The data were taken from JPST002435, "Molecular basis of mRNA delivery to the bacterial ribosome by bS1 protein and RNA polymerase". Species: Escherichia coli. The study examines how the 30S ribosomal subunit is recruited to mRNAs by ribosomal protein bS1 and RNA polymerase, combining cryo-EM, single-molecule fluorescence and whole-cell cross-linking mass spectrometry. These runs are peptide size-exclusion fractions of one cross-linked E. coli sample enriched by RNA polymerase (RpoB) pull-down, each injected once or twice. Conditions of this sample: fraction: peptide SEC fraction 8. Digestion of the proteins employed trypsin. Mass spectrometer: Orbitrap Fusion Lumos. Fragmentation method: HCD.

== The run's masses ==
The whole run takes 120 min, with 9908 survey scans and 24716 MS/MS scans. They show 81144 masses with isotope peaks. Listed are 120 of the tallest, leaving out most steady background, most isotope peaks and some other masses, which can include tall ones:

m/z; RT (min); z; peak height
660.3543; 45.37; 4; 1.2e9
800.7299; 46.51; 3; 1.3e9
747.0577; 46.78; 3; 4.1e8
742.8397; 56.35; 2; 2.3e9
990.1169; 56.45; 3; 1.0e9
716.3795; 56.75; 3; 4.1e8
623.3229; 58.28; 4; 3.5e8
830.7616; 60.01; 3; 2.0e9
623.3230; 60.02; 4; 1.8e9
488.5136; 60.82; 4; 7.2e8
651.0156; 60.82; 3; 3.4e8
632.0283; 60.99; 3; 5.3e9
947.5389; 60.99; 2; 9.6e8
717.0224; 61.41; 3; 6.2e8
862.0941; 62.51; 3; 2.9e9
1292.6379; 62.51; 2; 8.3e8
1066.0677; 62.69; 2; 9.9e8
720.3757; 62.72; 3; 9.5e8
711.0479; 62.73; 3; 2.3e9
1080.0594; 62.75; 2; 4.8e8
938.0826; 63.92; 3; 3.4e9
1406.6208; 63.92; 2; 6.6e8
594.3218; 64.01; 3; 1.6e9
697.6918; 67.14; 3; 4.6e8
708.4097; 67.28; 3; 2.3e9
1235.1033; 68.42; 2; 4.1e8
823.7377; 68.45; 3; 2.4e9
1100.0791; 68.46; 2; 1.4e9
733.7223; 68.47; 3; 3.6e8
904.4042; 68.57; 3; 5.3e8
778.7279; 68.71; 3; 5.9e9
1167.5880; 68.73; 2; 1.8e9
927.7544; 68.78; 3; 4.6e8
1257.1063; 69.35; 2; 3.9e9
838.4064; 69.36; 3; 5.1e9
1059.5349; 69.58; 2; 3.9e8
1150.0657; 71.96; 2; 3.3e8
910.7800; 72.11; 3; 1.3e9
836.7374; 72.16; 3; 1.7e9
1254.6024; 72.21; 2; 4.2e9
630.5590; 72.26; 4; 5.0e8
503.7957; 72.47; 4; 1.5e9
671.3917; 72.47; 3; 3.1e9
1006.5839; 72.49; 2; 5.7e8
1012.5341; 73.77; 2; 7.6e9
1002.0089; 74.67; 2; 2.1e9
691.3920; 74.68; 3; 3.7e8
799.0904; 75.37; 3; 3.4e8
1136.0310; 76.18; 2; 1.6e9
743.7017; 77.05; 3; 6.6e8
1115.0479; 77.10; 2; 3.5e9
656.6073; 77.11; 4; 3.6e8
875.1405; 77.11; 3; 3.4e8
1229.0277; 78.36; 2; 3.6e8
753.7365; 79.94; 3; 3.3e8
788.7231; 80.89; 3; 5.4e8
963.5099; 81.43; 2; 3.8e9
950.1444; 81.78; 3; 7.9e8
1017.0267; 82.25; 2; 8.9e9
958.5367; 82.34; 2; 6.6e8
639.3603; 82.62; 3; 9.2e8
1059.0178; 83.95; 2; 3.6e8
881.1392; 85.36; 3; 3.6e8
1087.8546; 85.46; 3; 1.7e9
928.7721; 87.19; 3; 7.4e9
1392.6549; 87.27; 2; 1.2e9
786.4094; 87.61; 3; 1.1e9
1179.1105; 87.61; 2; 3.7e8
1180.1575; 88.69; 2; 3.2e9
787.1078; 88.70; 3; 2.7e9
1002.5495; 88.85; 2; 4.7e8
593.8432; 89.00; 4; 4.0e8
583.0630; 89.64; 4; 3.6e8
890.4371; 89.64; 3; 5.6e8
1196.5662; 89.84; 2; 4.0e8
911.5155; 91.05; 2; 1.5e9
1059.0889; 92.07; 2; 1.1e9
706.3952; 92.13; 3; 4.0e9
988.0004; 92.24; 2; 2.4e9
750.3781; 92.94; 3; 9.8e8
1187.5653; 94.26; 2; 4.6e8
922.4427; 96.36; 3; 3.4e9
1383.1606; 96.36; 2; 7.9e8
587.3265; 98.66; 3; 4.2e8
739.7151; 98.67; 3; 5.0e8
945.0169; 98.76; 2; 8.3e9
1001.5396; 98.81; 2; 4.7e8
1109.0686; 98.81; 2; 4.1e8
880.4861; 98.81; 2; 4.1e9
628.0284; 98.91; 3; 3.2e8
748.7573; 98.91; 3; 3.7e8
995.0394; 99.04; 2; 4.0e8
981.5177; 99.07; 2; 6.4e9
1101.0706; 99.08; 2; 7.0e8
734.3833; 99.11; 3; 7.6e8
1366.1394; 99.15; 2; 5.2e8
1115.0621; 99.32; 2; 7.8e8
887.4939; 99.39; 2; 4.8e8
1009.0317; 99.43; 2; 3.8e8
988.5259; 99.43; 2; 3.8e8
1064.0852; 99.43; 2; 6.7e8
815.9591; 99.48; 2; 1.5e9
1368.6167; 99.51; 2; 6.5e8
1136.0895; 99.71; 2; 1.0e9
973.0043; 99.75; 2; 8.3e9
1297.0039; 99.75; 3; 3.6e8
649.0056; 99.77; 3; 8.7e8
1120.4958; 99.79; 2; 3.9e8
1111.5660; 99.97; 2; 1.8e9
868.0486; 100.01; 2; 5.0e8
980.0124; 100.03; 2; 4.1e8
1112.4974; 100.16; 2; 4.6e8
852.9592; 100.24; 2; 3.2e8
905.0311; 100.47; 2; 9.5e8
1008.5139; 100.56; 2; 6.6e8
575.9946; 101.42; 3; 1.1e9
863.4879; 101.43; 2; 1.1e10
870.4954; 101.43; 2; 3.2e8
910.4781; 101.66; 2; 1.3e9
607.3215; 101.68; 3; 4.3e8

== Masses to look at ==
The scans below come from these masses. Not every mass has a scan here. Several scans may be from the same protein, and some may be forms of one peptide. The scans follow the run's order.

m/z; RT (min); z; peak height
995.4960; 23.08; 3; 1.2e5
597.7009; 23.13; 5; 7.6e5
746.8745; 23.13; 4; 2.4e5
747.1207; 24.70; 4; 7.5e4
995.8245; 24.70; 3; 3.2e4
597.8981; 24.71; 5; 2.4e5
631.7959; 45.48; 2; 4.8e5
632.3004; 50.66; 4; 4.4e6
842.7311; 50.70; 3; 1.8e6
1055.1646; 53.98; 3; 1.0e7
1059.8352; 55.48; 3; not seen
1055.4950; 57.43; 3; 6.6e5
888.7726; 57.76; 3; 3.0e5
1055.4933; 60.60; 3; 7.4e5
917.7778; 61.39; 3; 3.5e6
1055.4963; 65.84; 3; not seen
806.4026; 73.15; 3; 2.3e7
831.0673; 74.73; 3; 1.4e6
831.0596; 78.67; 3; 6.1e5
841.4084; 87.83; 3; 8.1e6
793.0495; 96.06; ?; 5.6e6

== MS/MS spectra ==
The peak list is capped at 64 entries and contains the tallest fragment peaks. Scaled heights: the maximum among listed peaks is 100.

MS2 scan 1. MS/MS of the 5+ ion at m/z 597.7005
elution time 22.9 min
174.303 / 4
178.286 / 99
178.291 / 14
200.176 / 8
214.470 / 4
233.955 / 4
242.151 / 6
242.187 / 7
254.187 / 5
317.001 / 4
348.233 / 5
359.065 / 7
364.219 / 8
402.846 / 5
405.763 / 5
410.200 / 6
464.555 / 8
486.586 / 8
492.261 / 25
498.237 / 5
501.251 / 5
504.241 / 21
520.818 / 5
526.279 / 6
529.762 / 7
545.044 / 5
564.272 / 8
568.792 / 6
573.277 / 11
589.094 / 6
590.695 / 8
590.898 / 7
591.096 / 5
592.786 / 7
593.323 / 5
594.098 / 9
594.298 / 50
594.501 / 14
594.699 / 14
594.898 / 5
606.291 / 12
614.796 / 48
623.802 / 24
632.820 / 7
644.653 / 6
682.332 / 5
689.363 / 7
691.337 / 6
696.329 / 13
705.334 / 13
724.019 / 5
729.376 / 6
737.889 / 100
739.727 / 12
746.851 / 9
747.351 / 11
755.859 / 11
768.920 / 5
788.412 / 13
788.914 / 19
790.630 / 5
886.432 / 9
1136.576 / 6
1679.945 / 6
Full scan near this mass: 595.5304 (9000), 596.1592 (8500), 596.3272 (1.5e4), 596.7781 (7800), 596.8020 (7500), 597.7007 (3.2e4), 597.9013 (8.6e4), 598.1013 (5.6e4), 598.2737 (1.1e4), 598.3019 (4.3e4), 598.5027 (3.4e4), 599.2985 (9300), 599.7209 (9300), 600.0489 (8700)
Peak identities: 886.432 (y8+); 1136.576 (y10+); 568.792 (y10++); 632.820 (y11++); 689.363 (y12++); 737.889 (y13++); 492.261 (y13+++); 788.412 (y14++); 501.251 (b9++); 529.762 (b10++); 573.277 (b11++); 623.802 (b12++); 705.334 (b13++); 755.859 (b14++); 504.241 (b14+++); 729.376 (y13-NH3++); 564.272 (b11-H2O++); 614.796 (b12-H2O++); 696.329 (b13-H2O++); 746.851 (b14-H2O++); 747.351 (b14-NH3++); 594.098 (precursor-H2O^5); 594.298 (precursor-NH3^5); 242.151 (internal LQ); 594.501 (precursor-NH3^5 13C); 594.699 (precursor-NH3^5 13C2); 594.898 (precursor-NH3^5 13C3); 788.914 (y14++ 13C)
Ranked matches:
1) HAVIHNQSNGSTYTPLQHIHNGQGAFR - 0.90

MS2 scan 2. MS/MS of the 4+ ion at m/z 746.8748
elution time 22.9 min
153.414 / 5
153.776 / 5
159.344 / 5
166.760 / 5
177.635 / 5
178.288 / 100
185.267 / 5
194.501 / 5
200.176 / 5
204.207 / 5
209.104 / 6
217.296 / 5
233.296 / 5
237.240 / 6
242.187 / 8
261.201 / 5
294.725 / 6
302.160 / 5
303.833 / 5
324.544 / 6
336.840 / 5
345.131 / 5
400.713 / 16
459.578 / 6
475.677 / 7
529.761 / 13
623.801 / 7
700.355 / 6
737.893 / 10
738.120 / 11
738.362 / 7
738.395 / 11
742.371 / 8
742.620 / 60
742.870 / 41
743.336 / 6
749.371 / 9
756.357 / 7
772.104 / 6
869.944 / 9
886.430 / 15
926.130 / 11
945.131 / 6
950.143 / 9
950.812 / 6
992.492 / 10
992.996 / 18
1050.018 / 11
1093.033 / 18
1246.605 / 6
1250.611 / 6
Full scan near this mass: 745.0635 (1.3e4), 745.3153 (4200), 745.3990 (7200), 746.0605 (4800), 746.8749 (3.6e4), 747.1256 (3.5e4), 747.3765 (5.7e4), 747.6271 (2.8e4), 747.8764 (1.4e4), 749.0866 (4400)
The same neutral mass as scan 1, in a different charge state and at about the same time. Recurring here: that scan's b10++, b12++, y8+ and y13++.
Peak identities: 749.371 (y7+); 886.430 (y8+); 737.893 (y13++); 869.944 (y15++); 992.492 (y18++); 1093.033 (y20++); 926.130 (y25+++); 209.104 (b2+); 400.713 (b7++); 529.761 (b10++); 1246.605 (b12+); 623.801 (b12++); 1050.018 (b19++); 700.355 (b19+++); 742.371 (precursor-H2O++++); 742.620 (precursor-NH3++++); 738.395 (y13++ 13C); 742.870 (precursor-NH3++++ 13C); 992.996 (y18++ 13C)
Ranked matches:
1) HAVIHNQSNGSTYTPLQHIHNGQGAFR - 0.90

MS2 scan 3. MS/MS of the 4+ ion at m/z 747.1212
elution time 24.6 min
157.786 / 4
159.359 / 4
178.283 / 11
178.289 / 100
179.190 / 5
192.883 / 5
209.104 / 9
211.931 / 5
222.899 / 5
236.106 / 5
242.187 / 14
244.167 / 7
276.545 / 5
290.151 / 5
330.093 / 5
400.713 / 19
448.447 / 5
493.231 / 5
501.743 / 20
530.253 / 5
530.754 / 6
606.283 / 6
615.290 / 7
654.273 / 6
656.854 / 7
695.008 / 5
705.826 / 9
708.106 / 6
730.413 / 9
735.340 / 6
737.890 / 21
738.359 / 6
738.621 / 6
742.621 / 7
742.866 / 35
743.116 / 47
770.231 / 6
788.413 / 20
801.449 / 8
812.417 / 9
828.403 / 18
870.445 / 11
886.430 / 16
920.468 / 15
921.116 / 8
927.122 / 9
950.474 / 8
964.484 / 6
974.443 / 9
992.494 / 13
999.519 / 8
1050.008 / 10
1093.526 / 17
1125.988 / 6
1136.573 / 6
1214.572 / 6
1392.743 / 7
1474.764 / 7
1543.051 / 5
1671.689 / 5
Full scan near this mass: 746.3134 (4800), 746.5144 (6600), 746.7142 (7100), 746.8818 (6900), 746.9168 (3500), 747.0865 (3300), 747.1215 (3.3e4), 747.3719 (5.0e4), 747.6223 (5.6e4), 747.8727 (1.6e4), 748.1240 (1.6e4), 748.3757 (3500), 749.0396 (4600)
Compared with scan 2, this peptide measures about 0.99 Da heavier. Recurring here: scan 2's b2+, b7++, y8+, y13++ and y18++. Moved by the same mass, divided by the ion's charge: that scan's b10++ to 530.253, y20++ to 1093.526.
Peak identities: 886.430 (y8+); 999.519 (y9+); 1136.573 (y10+); 1474.764 (y13+); 737.890 (y13++); 788.413 (y14++); 920.468 (y16++); 992.494 (y18++); 1050.008 (y19++); 1093.526 (y20++); 1214.572 (y22++); 209.104 (b2+); 400.713 (b7++); 501.743 (b9++); 530.253 (b10++); 705.826 (b13++); 493.231 (b9-NH3++); 615.290 (b12-H2O++); 742.621 (precursor-H2O++++); 742.866 (precursor-NH3++++); 530.754 (b10++ 13C); 743.116 (precursor-NH3++++ 13C)
Ranked matches:
1) HAVIHNQSN(deam)GSTYTPLQHIHNGQGAFR - 0.90

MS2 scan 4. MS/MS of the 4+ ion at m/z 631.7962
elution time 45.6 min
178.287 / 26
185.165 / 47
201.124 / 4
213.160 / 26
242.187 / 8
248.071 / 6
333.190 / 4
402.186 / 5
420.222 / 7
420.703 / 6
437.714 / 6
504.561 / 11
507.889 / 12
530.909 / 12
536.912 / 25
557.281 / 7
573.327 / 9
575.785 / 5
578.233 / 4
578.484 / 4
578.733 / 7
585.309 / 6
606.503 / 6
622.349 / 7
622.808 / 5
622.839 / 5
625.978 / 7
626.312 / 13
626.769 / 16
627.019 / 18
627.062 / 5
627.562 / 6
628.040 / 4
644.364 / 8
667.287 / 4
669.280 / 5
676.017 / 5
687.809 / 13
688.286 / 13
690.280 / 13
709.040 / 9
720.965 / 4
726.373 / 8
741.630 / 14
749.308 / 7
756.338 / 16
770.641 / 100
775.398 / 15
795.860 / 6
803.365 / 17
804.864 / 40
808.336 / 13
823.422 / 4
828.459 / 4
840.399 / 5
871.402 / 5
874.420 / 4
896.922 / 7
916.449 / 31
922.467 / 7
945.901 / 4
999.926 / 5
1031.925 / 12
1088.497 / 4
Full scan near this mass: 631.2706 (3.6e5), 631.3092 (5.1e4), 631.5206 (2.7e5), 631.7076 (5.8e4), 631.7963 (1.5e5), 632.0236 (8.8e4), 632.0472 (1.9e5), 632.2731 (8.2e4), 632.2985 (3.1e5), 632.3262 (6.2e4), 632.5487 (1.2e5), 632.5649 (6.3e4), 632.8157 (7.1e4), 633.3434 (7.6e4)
Peak identities: -
Ranked matches: no reliable match

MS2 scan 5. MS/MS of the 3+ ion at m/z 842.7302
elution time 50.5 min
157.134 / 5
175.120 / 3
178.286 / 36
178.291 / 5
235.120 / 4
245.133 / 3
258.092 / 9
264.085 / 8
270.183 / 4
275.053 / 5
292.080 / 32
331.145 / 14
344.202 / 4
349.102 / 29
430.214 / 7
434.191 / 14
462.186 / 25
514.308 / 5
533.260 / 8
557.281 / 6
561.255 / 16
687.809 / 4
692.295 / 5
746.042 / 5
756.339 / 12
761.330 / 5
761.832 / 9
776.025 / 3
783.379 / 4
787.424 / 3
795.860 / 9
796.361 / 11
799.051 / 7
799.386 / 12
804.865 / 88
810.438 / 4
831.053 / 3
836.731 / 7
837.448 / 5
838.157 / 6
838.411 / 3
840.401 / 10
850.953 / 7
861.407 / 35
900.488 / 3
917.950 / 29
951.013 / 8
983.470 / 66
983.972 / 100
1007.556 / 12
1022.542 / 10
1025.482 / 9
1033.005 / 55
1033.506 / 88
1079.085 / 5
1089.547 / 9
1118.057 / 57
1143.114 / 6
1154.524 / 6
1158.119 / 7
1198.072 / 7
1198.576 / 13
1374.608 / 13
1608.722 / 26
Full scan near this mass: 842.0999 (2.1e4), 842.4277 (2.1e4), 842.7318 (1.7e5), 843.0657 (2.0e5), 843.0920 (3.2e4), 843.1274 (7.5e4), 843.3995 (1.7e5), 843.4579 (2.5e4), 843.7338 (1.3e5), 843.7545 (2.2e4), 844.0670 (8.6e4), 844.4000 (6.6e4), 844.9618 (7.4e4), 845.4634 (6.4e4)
Peak identities: 175.120 (y1+); 557.281 (y5+); 783.379 (y7+); 840.401 (y8+); 1025.482 (y10+); 1154.524 (y11+); 1374.608 (y13+); 687.809 (y13++); 756.339 (y14++); 1608.722 (y15+); 804.865 (y15++); 861.407 (y16++); 917.950 (y17++); 983.470 (y18++); 1033.005 (y19++); 1089.547 (y20++); 1118.057 (y21++); 1198.072 (y22++); 799.051 (y22+++); 292.080 (b2+); 349.102 (b3+); 462.186 (b4+); 561.255 (b5+); 692.295 (b6+); 795.860 (y15-H2O++); 264.085 (a2+); 434.191 (a4+); 533.260 (a5+); 836.731 (precursor-H2O+++); 235.120 (internal PH); 245.133 (internal ML); 270.183 (internal GLV); 331.145 (internal C(cam)GL); 344.202 (internal LVM); 430.214 (internal C(cam)GLV); 796.361 (y15-H2O++ 13C); 799.386 (y22+++ 13C); 983.972 (y18++ 13C); 1033.506 (y19++ 13C); 1198.576 (y22++ 13C)
Ranked matches:
1) MC(cam)GLVMLLPHGYEGQGPEHSSAR - 0.99

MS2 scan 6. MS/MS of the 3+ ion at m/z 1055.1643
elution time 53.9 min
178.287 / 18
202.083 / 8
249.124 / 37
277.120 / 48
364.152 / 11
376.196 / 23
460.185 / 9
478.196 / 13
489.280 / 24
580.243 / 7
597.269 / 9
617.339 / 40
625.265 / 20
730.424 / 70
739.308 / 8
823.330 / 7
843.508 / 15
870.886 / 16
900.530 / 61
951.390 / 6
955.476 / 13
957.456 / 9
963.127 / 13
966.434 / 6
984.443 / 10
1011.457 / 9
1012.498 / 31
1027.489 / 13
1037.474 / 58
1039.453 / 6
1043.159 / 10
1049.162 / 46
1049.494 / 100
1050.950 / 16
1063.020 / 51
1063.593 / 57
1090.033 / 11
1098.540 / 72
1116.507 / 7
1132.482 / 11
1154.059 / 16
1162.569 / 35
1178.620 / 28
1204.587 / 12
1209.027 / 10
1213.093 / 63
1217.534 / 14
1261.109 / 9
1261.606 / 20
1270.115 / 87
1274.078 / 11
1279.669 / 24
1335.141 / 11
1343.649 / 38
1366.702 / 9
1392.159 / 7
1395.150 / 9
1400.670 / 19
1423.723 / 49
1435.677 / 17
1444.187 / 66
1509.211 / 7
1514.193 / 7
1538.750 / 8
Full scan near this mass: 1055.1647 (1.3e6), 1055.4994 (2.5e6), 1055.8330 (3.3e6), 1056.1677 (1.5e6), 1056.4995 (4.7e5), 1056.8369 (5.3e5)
Peak identities: 376.196 (y3+); 489.280 (y4+); 617.339 (y5+); 730.424 (y6+); 843.508 (y7+); 900.530 (y8+); 1063.593 (y9+); 1178.620 (y10+); 1279.669 (y11+); 1366.702 (y12+); 1423.723 (y13+); 1538.750 (y14+); 955.476 (y17++); 1012.498 (y18++); 1063.020 (y19++); 1098.540 (y20++); 1162.569 (y21++); 1213.093 (y22++); 1270.115 (y23++); 1343.649 (y24++); 1400.670 (y25++); 1444.187 (y26++); 963.127 (y26+++); 277.120 (b2+); 364.152 (b3+); 478.196 (b4+); 625.265 (b5+); 739.308 (b6+); 1039.453 (b9+); 870.886 (b15++); 1050.950 (b19++); 1132.482 (b20++); 1217.534 (b22++); 1274.078 (b23++); 1090.033 (y20-NH3++); 1154.059 (y21-NH3++); 1204.587 (y22-NH3++); 1261.109 (y23-H2O++); 1261.606 (y23-NH3++); 1335.141 (y24-NH3++); 1392.159 (y25-NH3++); 1435.677 (y26-NH3++); 460.185 (b4-H2O+); 823.330 (b7-NH3+); 951.390 (b8-NH3+); 1209.027 (b22-NH3++); 249.124 (a2+); 597.269 (a5+); 1011.457 (a9+); 1049.162 (precursor-H2O+++); 1049.494 (precursor-NH3+++); 202.083 (internal SN)
Ranked matches:
1) FESNFNTQATNRNTDGSTDYGILQINSR - 0.99

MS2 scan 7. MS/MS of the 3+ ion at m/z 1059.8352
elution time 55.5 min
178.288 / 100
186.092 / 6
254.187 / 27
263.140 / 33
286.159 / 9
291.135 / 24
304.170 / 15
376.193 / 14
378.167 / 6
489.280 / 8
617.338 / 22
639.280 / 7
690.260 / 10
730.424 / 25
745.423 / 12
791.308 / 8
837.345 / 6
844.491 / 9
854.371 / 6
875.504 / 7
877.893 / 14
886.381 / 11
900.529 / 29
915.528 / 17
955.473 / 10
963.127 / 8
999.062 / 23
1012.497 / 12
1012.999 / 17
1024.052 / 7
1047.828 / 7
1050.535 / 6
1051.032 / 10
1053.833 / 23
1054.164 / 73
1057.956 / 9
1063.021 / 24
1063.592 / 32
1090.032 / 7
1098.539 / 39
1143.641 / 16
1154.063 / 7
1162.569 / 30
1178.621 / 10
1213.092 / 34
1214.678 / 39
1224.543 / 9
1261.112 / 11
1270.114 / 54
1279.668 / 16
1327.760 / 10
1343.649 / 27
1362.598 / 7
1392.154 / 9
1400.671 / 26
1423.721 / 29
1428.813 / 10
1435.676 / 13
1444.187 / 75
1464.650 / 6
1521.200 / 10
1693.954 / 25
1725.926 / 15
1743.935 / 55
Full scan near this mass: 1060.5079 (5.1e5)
Against scan 6, the neutral mass is about 14.01 Da heavier. Recurring here: scan 6's y20++, y21++, y22++, y23++, y24++, y25++, y26++ and y26+++. Moved by the same mass, divided by the ion's charge: that scan's b2+ to 291.135, b3+ to 378.167, b5+ to 639.280, b15++ to 877.893, b19++ to 1057.956.
Peak identities: 376.193 (y3+); 489.280 (y4+); 617.338 (y5+); 730.424 (y6+); 900.529 (y8+); 1063.592 (y9+); 1178.621 (y10+); 1279.668 (y11+); 1423.721 (y13+); 955.473 (y17++); 1012.497 (y18++); 1063.021 (y19++); 1098.539 (y20++); 1162.569 (y21++); 1213.092 (y22++); 1270.114 (y23++); 1343.649 (y24++); 1400.671 (y25++); 1444.187 (y26++); 963.127 (y26+++); 291.135 (b2+); 378.167 (b3+); 639.280 (b5+); 854.371 (b7+); 877.893 (b15++); 1057.956 (b19++); 1224.543 (b22++); 1090.032 (y20-NH3++); 1154.063 (y21-NH3++); 1261.112 (y23-H2O++); 1392.154 (y25-NH3++); 1435.676 (y26-NH3++); 837.345 (b7-NH3+); 263.140 (a2+); 1053.833 (precursor-H2O+++); 1054.164 (precursor-NH3+++); 1012.999 (y18++ 13C)
Ranked matches:
1) FE(me)SNFNTQATNRNTDGSTDYGILQINSR - 0.90

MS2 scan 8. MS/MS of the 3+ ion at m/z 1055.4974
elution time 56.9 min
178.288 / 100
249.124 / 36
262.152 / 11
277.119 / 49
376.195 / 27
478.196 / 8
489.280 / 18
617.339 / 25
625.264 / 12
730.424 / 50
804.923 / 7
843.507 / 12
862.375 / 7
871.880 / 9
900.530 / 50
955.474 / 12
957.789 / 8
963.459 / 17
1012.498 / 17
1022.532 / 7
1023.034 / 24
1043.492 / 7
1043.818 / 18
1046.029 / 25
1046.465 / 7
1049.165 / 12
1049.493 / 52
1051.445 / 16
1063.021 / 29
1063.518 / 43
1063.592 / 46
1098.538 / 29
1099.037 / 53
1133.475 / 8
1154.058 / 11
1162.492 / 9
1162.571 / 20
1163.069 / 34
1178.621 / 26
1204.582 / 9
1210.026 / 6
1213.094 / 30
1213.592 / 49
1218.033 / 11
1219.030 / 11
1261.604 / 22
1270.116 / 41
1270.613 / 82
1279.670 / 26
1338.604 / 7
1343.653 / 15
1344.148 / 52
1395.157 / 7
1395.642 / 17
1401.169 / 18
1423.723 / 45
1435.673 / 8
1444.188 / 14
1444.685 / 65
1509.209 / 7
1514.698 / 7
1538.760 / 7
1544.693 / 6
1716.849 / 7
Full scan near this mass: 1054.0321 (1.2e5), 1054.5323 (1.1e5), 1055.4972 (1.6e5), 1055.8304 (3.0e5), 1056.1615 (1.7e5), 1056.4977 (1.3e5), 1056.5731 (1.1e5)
Peak identities: 262.152 (y2+); 376.195 (y3+); 489.280 (y4+); 617.339 (y5+); 730.424 (y6+); 843.507 (y7+); 900.530 (y8+); 1063.592 (y9+); 1178.621 (y10+); 1279.670 (y11+); 1423.723 (y13+); 1538.760 (y14+); 955.474 (y17++); 1012.498 (y18++); 1063.021 (y19++); 1098.538 (y20++); 1162.571 (y21++); 1213.094 (y22++); 1270.613 (y23++); 1344.148 (y24++); 1401.169 (y25++); 1444.685 (y26++); 963.459 (y26+++); 1509.209 (y27++); 277.119 (b2+); 478.196 (b4+); 625.264 (b5+); 1051.445 (b19++); 1218.033 (b22++); 1338.604 (b24++); 1154.058 (y21-NH3++); 1204.582 (y22-NH3++); 1261.604 (y23-H2O++); 1435.673 (y26-H2O++); 862.375 (b15-H2O++); 249.124 (a2+); 1049.493 (precursor-H2O+++); 1063.518 (y19++ 13C); 1099.037 (y20++ 13C); 1163.069 (y21++ 13C); 1213.592 (y22++ 13C)
Ranked matches:
1) FESNFN(deam)TQATNRNTDGSTDYGILQINSR - 0.50
2) FESNFNTQATNRNTDGSTDYGILQINSR via the M+1 peak - 0.35
3) FESNFNTQ(deam)ATNRNTDGSTDYGILQINSR - 0.10

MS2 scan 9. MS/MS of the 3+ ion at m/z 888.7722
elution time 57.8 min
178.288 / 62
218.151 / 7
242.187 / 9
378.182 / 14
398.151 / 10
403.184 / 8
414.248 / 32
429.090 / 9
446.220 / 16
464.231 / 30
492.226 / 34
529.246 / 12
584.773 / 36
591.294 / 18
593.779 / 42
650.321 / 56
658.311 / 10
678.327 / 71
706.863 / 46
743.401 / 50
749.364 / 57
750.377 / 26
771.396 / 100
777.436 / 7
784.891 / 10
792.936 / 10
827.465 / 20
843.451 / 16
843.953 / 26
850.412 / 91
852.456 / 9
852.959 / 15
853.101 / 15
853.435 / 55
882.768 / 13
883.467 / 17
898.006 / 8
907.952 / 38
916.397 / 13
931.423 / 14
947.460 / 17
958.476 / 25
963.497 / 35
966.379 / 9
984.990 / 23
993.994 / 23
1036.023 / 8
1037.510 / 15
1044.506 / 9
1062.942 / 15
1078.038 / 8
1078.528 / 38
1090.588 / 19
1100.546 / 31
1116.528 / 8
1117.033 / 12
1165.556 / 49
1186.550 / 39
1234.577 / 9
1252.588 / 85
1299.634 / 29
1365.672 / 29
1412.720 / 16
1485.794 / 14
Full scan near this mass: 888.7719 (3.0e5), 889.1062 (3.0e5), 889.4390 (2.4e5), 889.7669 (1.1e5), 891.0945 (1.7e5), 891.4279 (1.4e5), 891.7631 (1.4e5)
Peak identities: 218.151 (y2+); 378.182 (y3+); 492.226 (y4+); 591.294 (y5+); 678.327 (y6+); 749.364 (y7+); 850.412 (y8+); 963.497 (y9+); 1078.528 (y10+); 1165.556 (y11+); 1252.588 (y12+); 1365.672 (y13+); 947.460 (y18++); 658.311 (b5+); 771.396 (b6+); 1186.550 (b10+); 593.779 (b10++); 1299.634 (b11+); 650.321 (b11++); 1412.720 (b12+); 706.863 (b12++); 750.377 (b13++); 907.952 (b16++); 958.476 (b17++); 993.994 (b18++); 1037.510 (b19++); 1234.577 (y12-H2O+); 584.773 (b10-H2O++); 784.891 (b14-H2O++); 984.990 (b18-H2O++); 1078.038 (b20-H2O++); 743.401 (a6+); 882.768 (precursor-H2O+++); 403.184 (internal LSSD); 529.246 (internal PC(cam)SAL)
Ranked matches:
1) RNLC(cam)NIPC(cam)SALLSSDITASVNC(cam)AK - 0.99

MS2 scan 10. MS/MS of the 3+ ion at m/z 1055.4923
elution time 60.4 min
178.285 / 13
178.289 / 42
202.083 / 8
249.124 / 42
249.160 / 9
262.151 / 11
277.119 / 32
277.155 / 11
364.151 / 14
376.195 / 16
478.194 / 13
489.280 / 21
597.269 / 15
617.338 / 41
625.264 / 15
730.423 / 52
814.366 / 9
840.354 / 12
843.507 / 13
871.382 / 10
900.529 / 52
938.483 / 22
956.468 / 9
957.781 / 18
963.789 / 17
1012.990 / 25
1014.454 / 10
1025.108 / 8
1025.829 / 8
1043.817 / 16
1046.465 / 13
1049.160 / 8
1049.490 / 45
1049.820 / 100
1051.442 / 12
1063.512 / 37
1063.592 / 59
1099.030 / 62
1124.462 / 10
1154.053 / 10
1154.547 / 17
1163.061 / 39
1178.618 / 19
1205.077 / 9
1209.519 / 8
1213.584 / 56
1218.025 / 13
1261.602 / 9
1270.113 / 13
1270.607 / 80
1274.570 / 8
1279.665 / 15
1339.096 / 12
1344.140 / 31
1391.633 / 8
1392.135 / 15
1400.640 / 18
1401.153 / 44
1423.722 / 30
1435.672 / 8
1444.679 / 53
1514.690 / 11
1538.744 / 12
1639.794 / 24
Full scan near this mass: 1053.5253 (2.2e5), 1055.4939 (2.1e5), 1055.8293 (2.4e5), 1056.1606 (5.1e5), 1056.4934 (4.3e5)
Peak identities: 262.151 (y2+); 376.195 (y3+); 489.280 (y4+); 617.338 (y5+); 730.423 (y6+); 843.507 (y7+); 900.529 (y8+); 1063.592 (y9+); 1178.618 (y10+); 1279.665 (y11+); 1423.722 (y13+); 1538.744 (y14+); 1639.794 (y15+); 1012.990 (y18++); 1063.512 (y19++); 1099.030 (y20++); 1163.061 (y21++); 1213.584 (y22++); 1270.607 (y23++); 1344.140 (y24++); 1401.153 (y25++); 1444.679 (y26++); 277.119 (b2+); 364.151 (b3+); 478.194 (b4+); 625.264 (b5+); 840.354 (b7+); 871.382 (b15++); 1051.442 (b19++); 1218.025 (b22++); 1274.570 (b23++); 1154.053 (y21-H2O++); 1154.547 (y21-NH3++); 1205.077 (y22-NH3++); 1261.602 (y23-H2O++); 1435.672 (y26-H2O++); 1124.462 (b20-NH3++); 1209.519 (b22-NH3++); 249.124 (a2+); 597.269 (a5+); 1049.490 (precursor-H2O+++); 1049.820 (precursor-NH3+++); 202.083 (internal SN)
Ranked matches:
1) FESNFNTQATNRN(deam)TDGSTDYGILQINSR - 0.50
2) FESNFNTQATN(deam)RNTDGSTDYGILQINSR - 0.40

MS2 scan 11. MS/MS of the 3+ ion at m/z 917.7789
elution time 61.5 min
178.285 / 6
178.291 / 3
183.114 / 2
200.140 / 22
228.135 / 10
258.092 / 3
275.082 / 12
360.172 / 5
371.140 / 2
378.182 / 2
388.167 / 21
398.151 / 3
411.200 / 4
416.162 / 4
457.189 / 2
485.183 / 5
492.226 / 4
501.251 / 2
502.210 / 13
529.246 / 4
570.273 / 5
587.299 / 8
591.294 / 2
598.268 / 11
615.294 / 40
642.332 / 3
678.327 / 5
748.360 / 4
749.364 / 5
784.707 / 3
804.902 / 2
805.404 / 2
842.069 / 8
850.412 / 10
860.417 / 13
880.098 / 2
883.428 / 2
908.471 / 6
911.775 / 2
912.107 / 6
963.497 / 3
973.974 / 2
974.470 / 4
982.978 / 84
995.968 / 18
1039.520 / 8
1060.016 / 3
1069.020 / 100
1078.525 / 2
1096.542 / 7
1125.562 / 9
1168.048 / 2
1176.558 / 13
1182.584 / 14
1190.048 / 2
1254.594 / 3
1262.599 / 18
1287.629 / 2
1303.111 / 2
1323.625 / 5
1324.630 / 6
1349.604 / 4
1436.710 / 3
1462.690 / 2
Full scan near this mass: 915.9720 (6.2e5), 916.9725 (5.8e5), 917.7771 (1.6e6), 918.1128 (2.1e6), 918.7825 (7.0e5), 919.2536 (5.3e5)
Against scan 9, this peptide measures about 87.02 Da heavier. The peaks in common include that scan's y3+, y4+, y5+, y6+, y7+, y8+, y9+ and y10+.
Peak identities: 378.182 (y3+); 492.226 (y4+); 591.294 (y5+); 678.327 (y6+); 749.364 (y7+); 850.412 (y8+); 963.497 (y9+); 1078.525 (y10+); 1254.594 (y23++); 1303.111 (b24++); 200.140 (y2-H2O+); 360.172 (y3-H2O+); 911.775 (precursor-H2O+++); 912.107 (precursor-NH3+++)
Ranked matches:
1) SRNLC(cam)NIPC(cam)SALLSSDITASVNC(cam)AK - 0.90

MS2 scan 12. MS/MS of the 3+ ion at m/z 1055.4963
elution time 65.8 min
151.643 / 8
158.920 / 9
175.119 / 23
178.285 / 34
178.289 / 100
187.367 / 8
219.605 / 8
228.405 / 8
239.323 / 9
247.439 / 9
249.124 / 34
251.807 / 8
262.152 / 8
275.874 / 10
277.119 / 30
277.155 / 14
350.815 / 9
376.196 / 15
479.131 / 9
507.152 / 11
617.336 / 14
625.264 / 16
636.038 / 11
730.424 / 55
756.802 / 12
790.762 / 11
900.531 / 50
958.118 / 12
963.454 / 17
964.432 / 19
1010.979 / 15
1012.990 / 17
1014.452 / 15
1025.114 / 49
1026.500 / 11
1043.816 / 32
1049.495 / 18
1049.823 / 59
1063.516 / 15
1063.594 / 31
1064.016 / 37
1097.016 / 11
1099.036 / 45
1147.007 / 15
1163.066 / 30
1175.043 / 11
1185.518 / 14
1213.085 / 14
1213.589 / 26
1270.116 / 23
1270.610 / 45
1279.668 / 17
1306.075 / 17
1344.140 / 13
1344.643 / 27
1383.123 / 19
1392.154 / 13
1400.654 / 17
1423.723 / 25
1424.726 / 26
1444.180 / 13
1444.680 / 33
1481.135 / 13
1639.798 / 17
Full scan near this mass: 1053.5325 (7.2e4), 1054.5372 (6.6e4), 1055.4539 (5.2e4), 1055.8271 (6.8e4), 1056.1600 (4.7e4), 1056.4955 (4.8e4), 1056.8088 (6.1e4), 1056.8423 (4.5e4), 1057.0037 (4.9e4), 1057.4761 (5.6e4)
Relative to scan 6, the neutral mass is about 1.00 Da heavier. The peaks in common include that scan's b5+, y3+, y5+, y6+, y8+, y9+, y11+ and y13+. Shifted by that mass, divided by the ion's charge: that scan's y18++ to 1012.990, y19++ to 1063.516, y20++ to 1099.036, y21++ to 1163.066, y22++ to 1213.589.
Peak identities: 175.119 (y1+); 262.152 (y2+); 376.196 (y3+); 617.336 (y5+); 730.424 (y6+); 900.531 (y8+); 1063.594 (y9+); 1279.668 (y11+); 1423.723 (y13+); 1639.798 (y15+); 1012.990 (y18++); 1063.516 (y19++); 1099.036 (y20++); 1163.066 (y21++); 1213.589 (y22++); 1270.610 (y23++); 1344.140 (y24++); 1444.680 (y26++); 963.454 (y26+++); 277.119 (b2+); 625.264 (b5+); 1392.154 (y25-H2O++); 249.124 (a2+); 1049.495 (precursor-H2O+++); 1049.823 (precursor-NH3+++); 1064.016 (y19++ 13C); 1344.643 (y24++ 13C); 1424.726 (y13+ 13C)
Ranked matches:
1) FESNFNTQATNRN(deam)TDGSTDYGILQINSR - 0.65
2) FESNFNTQATN(deam)RNTDGSTDYGILQINSR - 0.30

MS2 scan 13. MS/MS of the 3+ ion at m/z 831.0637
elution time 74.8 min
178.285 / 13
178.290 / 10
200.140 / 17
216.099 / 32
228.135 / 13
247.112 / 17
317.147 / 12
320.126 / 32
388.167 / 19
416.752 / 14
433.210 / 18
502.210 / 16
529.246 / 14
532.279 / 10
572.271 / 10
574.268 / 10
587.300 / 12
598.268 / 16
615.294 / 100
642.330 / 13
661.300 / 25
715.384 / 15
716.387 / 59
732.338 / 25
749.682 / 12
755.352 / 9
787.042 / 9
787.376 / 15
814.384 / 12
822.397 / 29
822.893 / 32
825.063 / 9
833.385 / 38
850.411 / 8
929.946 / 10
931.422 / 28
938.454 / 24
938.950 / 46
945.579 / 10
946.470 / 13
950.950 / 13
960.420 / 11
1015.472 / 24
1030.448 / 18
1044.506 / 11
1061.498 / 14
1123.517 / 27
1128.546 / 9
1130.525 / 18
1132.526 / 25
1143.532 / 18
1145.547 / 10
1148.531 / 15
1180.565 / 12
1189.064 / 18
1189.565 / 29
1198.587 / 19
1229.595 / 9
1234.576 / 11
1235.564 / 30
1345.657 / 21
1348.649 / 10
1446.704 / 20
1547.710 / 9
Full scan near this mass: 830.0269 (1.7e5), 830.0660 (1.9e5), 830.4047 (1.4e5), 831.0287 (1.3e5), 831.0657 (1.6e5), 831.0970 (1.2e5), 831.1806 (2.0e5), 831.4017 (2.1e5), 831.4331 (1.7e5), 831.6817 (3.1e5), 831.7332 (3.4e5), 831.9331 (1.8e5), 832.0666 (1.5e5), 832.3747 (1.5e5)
Peak identities: 574.268 (y5+); 661.300 (y6+); 732.338 (y7+); 833.385 (y8+); 946.470 (y9+); 1061.498 (y10+); 1148.531 (y11+); 1235.564 (y12+); 1348.649 (y13+); 938.950 (y18++); 1132.526 (y21++); 755.352 (y21+++); 1189.064 (y22++); 228.135 (b2+); 388.167 (b3+); 502.210 (b4+); 615.294 (b5+); 1030.448 (b9+); 1143.532 (b10+); 1130.525 (y11-H2O+); 929.946 (y18-H2O++); 1123.517 (y21-H2O++); 1180.565 (y22-NH3++); 598.268 (b5-NH3+); 200.140 (a2+); 587.300 (a5+); 825.063 (precursor-H2O+++); 529.246 (internal PC(cam)SAL); 642.330 (internal PC(cam)SALL); 1189.565 (y22++ 13C)
Ranked matches:
1) NLC(cam)NIPC(cam)SALLSSDITASVN(-nh3)C(cam)AK - 0.70

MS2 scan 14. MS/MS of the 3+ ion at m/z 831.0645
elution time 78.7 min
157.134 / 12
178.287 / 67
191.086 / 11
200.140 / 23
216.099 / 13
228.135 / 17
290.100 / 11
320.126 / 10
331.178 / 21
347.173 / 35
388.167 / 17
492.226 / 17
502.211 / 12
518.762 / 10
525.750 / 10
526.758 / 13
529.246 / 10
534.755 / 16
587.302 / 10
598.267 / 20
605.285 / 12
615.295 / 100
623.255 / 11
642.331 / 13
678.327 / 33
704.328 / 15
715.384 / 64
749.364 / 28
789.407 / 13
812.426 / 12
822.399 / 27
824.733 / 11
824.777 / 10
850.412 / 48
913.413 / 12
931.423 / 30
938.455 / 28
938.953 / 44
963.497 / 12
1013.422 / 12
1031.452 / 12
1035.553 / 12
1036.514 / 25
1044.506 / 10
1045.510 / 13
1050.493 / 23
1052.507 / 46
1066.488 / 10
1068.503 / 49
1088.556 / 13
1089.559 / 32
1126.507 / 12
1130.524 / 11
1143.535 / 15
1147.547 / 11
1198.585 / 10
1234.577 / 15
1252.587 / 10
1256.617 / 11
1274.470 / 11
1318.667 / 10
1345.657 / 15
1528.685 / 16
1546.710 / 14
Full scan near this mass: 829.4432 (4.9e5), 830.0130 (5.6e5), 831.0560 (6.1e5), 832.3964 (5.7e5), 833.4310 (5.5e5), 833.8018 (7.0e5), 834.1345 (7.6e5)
Peak identities: -
Ranked matches: no confident match

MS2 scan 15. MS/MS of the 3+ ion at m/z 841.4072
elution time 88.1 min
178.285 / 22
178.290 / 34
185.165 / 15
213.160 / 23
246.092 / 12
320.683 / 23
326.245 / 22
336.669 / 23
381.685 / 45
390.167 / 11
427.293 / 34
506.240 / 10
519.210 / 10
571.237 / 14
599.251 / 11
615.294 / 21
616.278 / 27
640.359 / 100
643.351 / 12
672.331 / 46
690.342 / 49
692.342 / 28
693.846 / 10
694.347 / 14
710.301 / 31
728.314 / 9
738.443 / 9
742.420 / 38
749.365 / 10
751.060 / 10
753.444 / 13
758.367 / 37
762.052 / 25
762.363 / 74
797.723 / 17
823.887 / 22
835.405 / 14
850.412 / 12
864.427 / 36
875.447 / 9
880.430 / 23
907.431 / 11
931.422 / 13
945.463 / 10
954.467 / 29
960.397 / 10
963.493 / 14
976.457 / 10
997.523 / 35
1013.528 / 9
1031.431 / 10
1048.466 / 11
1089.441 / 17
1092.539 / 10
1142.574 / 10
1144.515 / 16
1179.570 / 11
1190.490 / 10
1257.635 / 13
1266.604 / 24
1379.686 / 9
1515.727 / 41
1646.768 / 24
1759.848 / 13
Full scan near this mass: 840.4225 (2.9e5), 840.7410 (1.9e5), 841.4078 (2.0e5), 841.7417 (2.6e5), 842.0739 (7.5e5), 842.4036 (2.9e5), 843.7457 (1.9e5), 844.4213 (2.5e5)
Peak identities: 506.240 (y4+); 692.342 (y6+); 864.427 (y8+); 1092.539 (y10+); 1179.570 (y11+); 1266.604 (y12+); 1379.686 (y13+); 690.342 (y13++); 954.467 (y18++); 615.294 (b5+); 1759.848 (b16+); 945.463 (y18-H2O++); 835.405 (precursor-H2O+++)
Ranked matches:
1) NLC(cam)NIPC(cam)SALLSSDITASVNC(pam)AK - 0.30

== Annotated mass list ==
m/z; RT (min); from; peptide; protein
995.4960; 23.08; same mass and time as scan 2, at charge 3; HAVIHNQSNGSTYTPLQHIHNGQGAFR; sucA
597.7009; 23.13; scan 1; HAVIHNQSNGSTYTPLQHIHNGQGAFR; sucA
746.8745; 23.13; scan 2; HAVIHNQSNGSTYTPLQHIHNGQGAFR; sucA
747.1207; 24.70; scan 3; HAVIHNQSN(deam)GSTYTPLQHIHNGQGAFR; sucA
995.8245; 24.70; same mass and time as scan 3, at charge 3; HAVIHNQSN(deam)GSTYTPLQHIHNGQGAFR; sucA
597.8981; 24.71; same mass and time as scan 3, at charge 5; HAVIHNQSN(deam)GSTYTPLQHIHNGQGAFR; sucA
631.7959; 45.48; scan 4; unassigned; -
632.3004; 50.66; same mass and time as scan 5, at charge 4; MC(cam)GLVMLLPHGYEGQGPEHSSAR; sucA
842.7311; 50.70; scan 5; MC(cam)GLVMLLPHGYEGQGPEHSSAR; sucA
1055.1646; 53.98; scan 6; FESNFNTQATNRNTDGSTDYGILQINSR; LYZ of Gallus gallus, a contaminant
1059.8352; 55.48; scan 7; FE(me)SNFNTQATNRNTDGSTDYGILQINSR; LYZ of Gallus gallus, a contaminant
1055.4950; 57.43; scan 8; FESNFN(deam)TQATNRNTDGSTDYGILQINSR (modification uncertain); LYZ of Gallus gallus, a contaminant
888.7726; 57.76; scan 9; RNLC(cam)NIPC(cam)SALLSSDITASVNC(cam)AK; LYZ of Gallus gallus, a contaminant
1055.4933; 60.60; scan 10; FESNFNTQATNRN(deam)TDGSTDYGILQINSR (site uncertain); LYZ of Gallus gallus, a contaminant
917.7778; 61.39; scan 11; SRNLC(cam)NIPC(cam)SALLSSDITASVNC(cam)AK; LYZ of Gallus gallus, a contaminant
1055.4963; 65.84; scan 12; FESNFNTQATNRN(deam)TDGSTDYGILQINSR (site uncertain); LYZ of Gallus gallus, a contaminant
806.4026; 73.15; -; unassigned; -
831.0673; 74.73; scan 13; NLC(cam)NIPC(cam)SALLSSDITASVN(-nh3)C(cam)AK (uncertain); LYZ of Gallus gallus, a contaminant, if the peptide is right
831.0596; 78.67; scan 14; unassigned; -
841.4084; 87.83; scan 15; NLC(cam)NIPC(cam)SALLSSDITASVNC(pam)AK (only a guess); LYZ of Gallus gallus, a contaminant, if the peptide is right
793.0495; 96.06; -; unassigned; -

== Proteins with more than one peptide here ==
- Scans 1, 2, 3 and 5: 2 peptides of 2-oxoglutarate dehydrogenase E1 component (sucA, P0AFG5). These scans cover residues 627-653 and 711-733 of its 933 residues.
- Scans 6, 7, 8, 9, 10, 11 and 12: 3 peptides of Lysozyme C (LYZ, P00698, Gallus gallus), a common contaminant. These scans cover residues 52-79 and 90-114 of its 147 residues. Scans 13 and 15 may belong here too.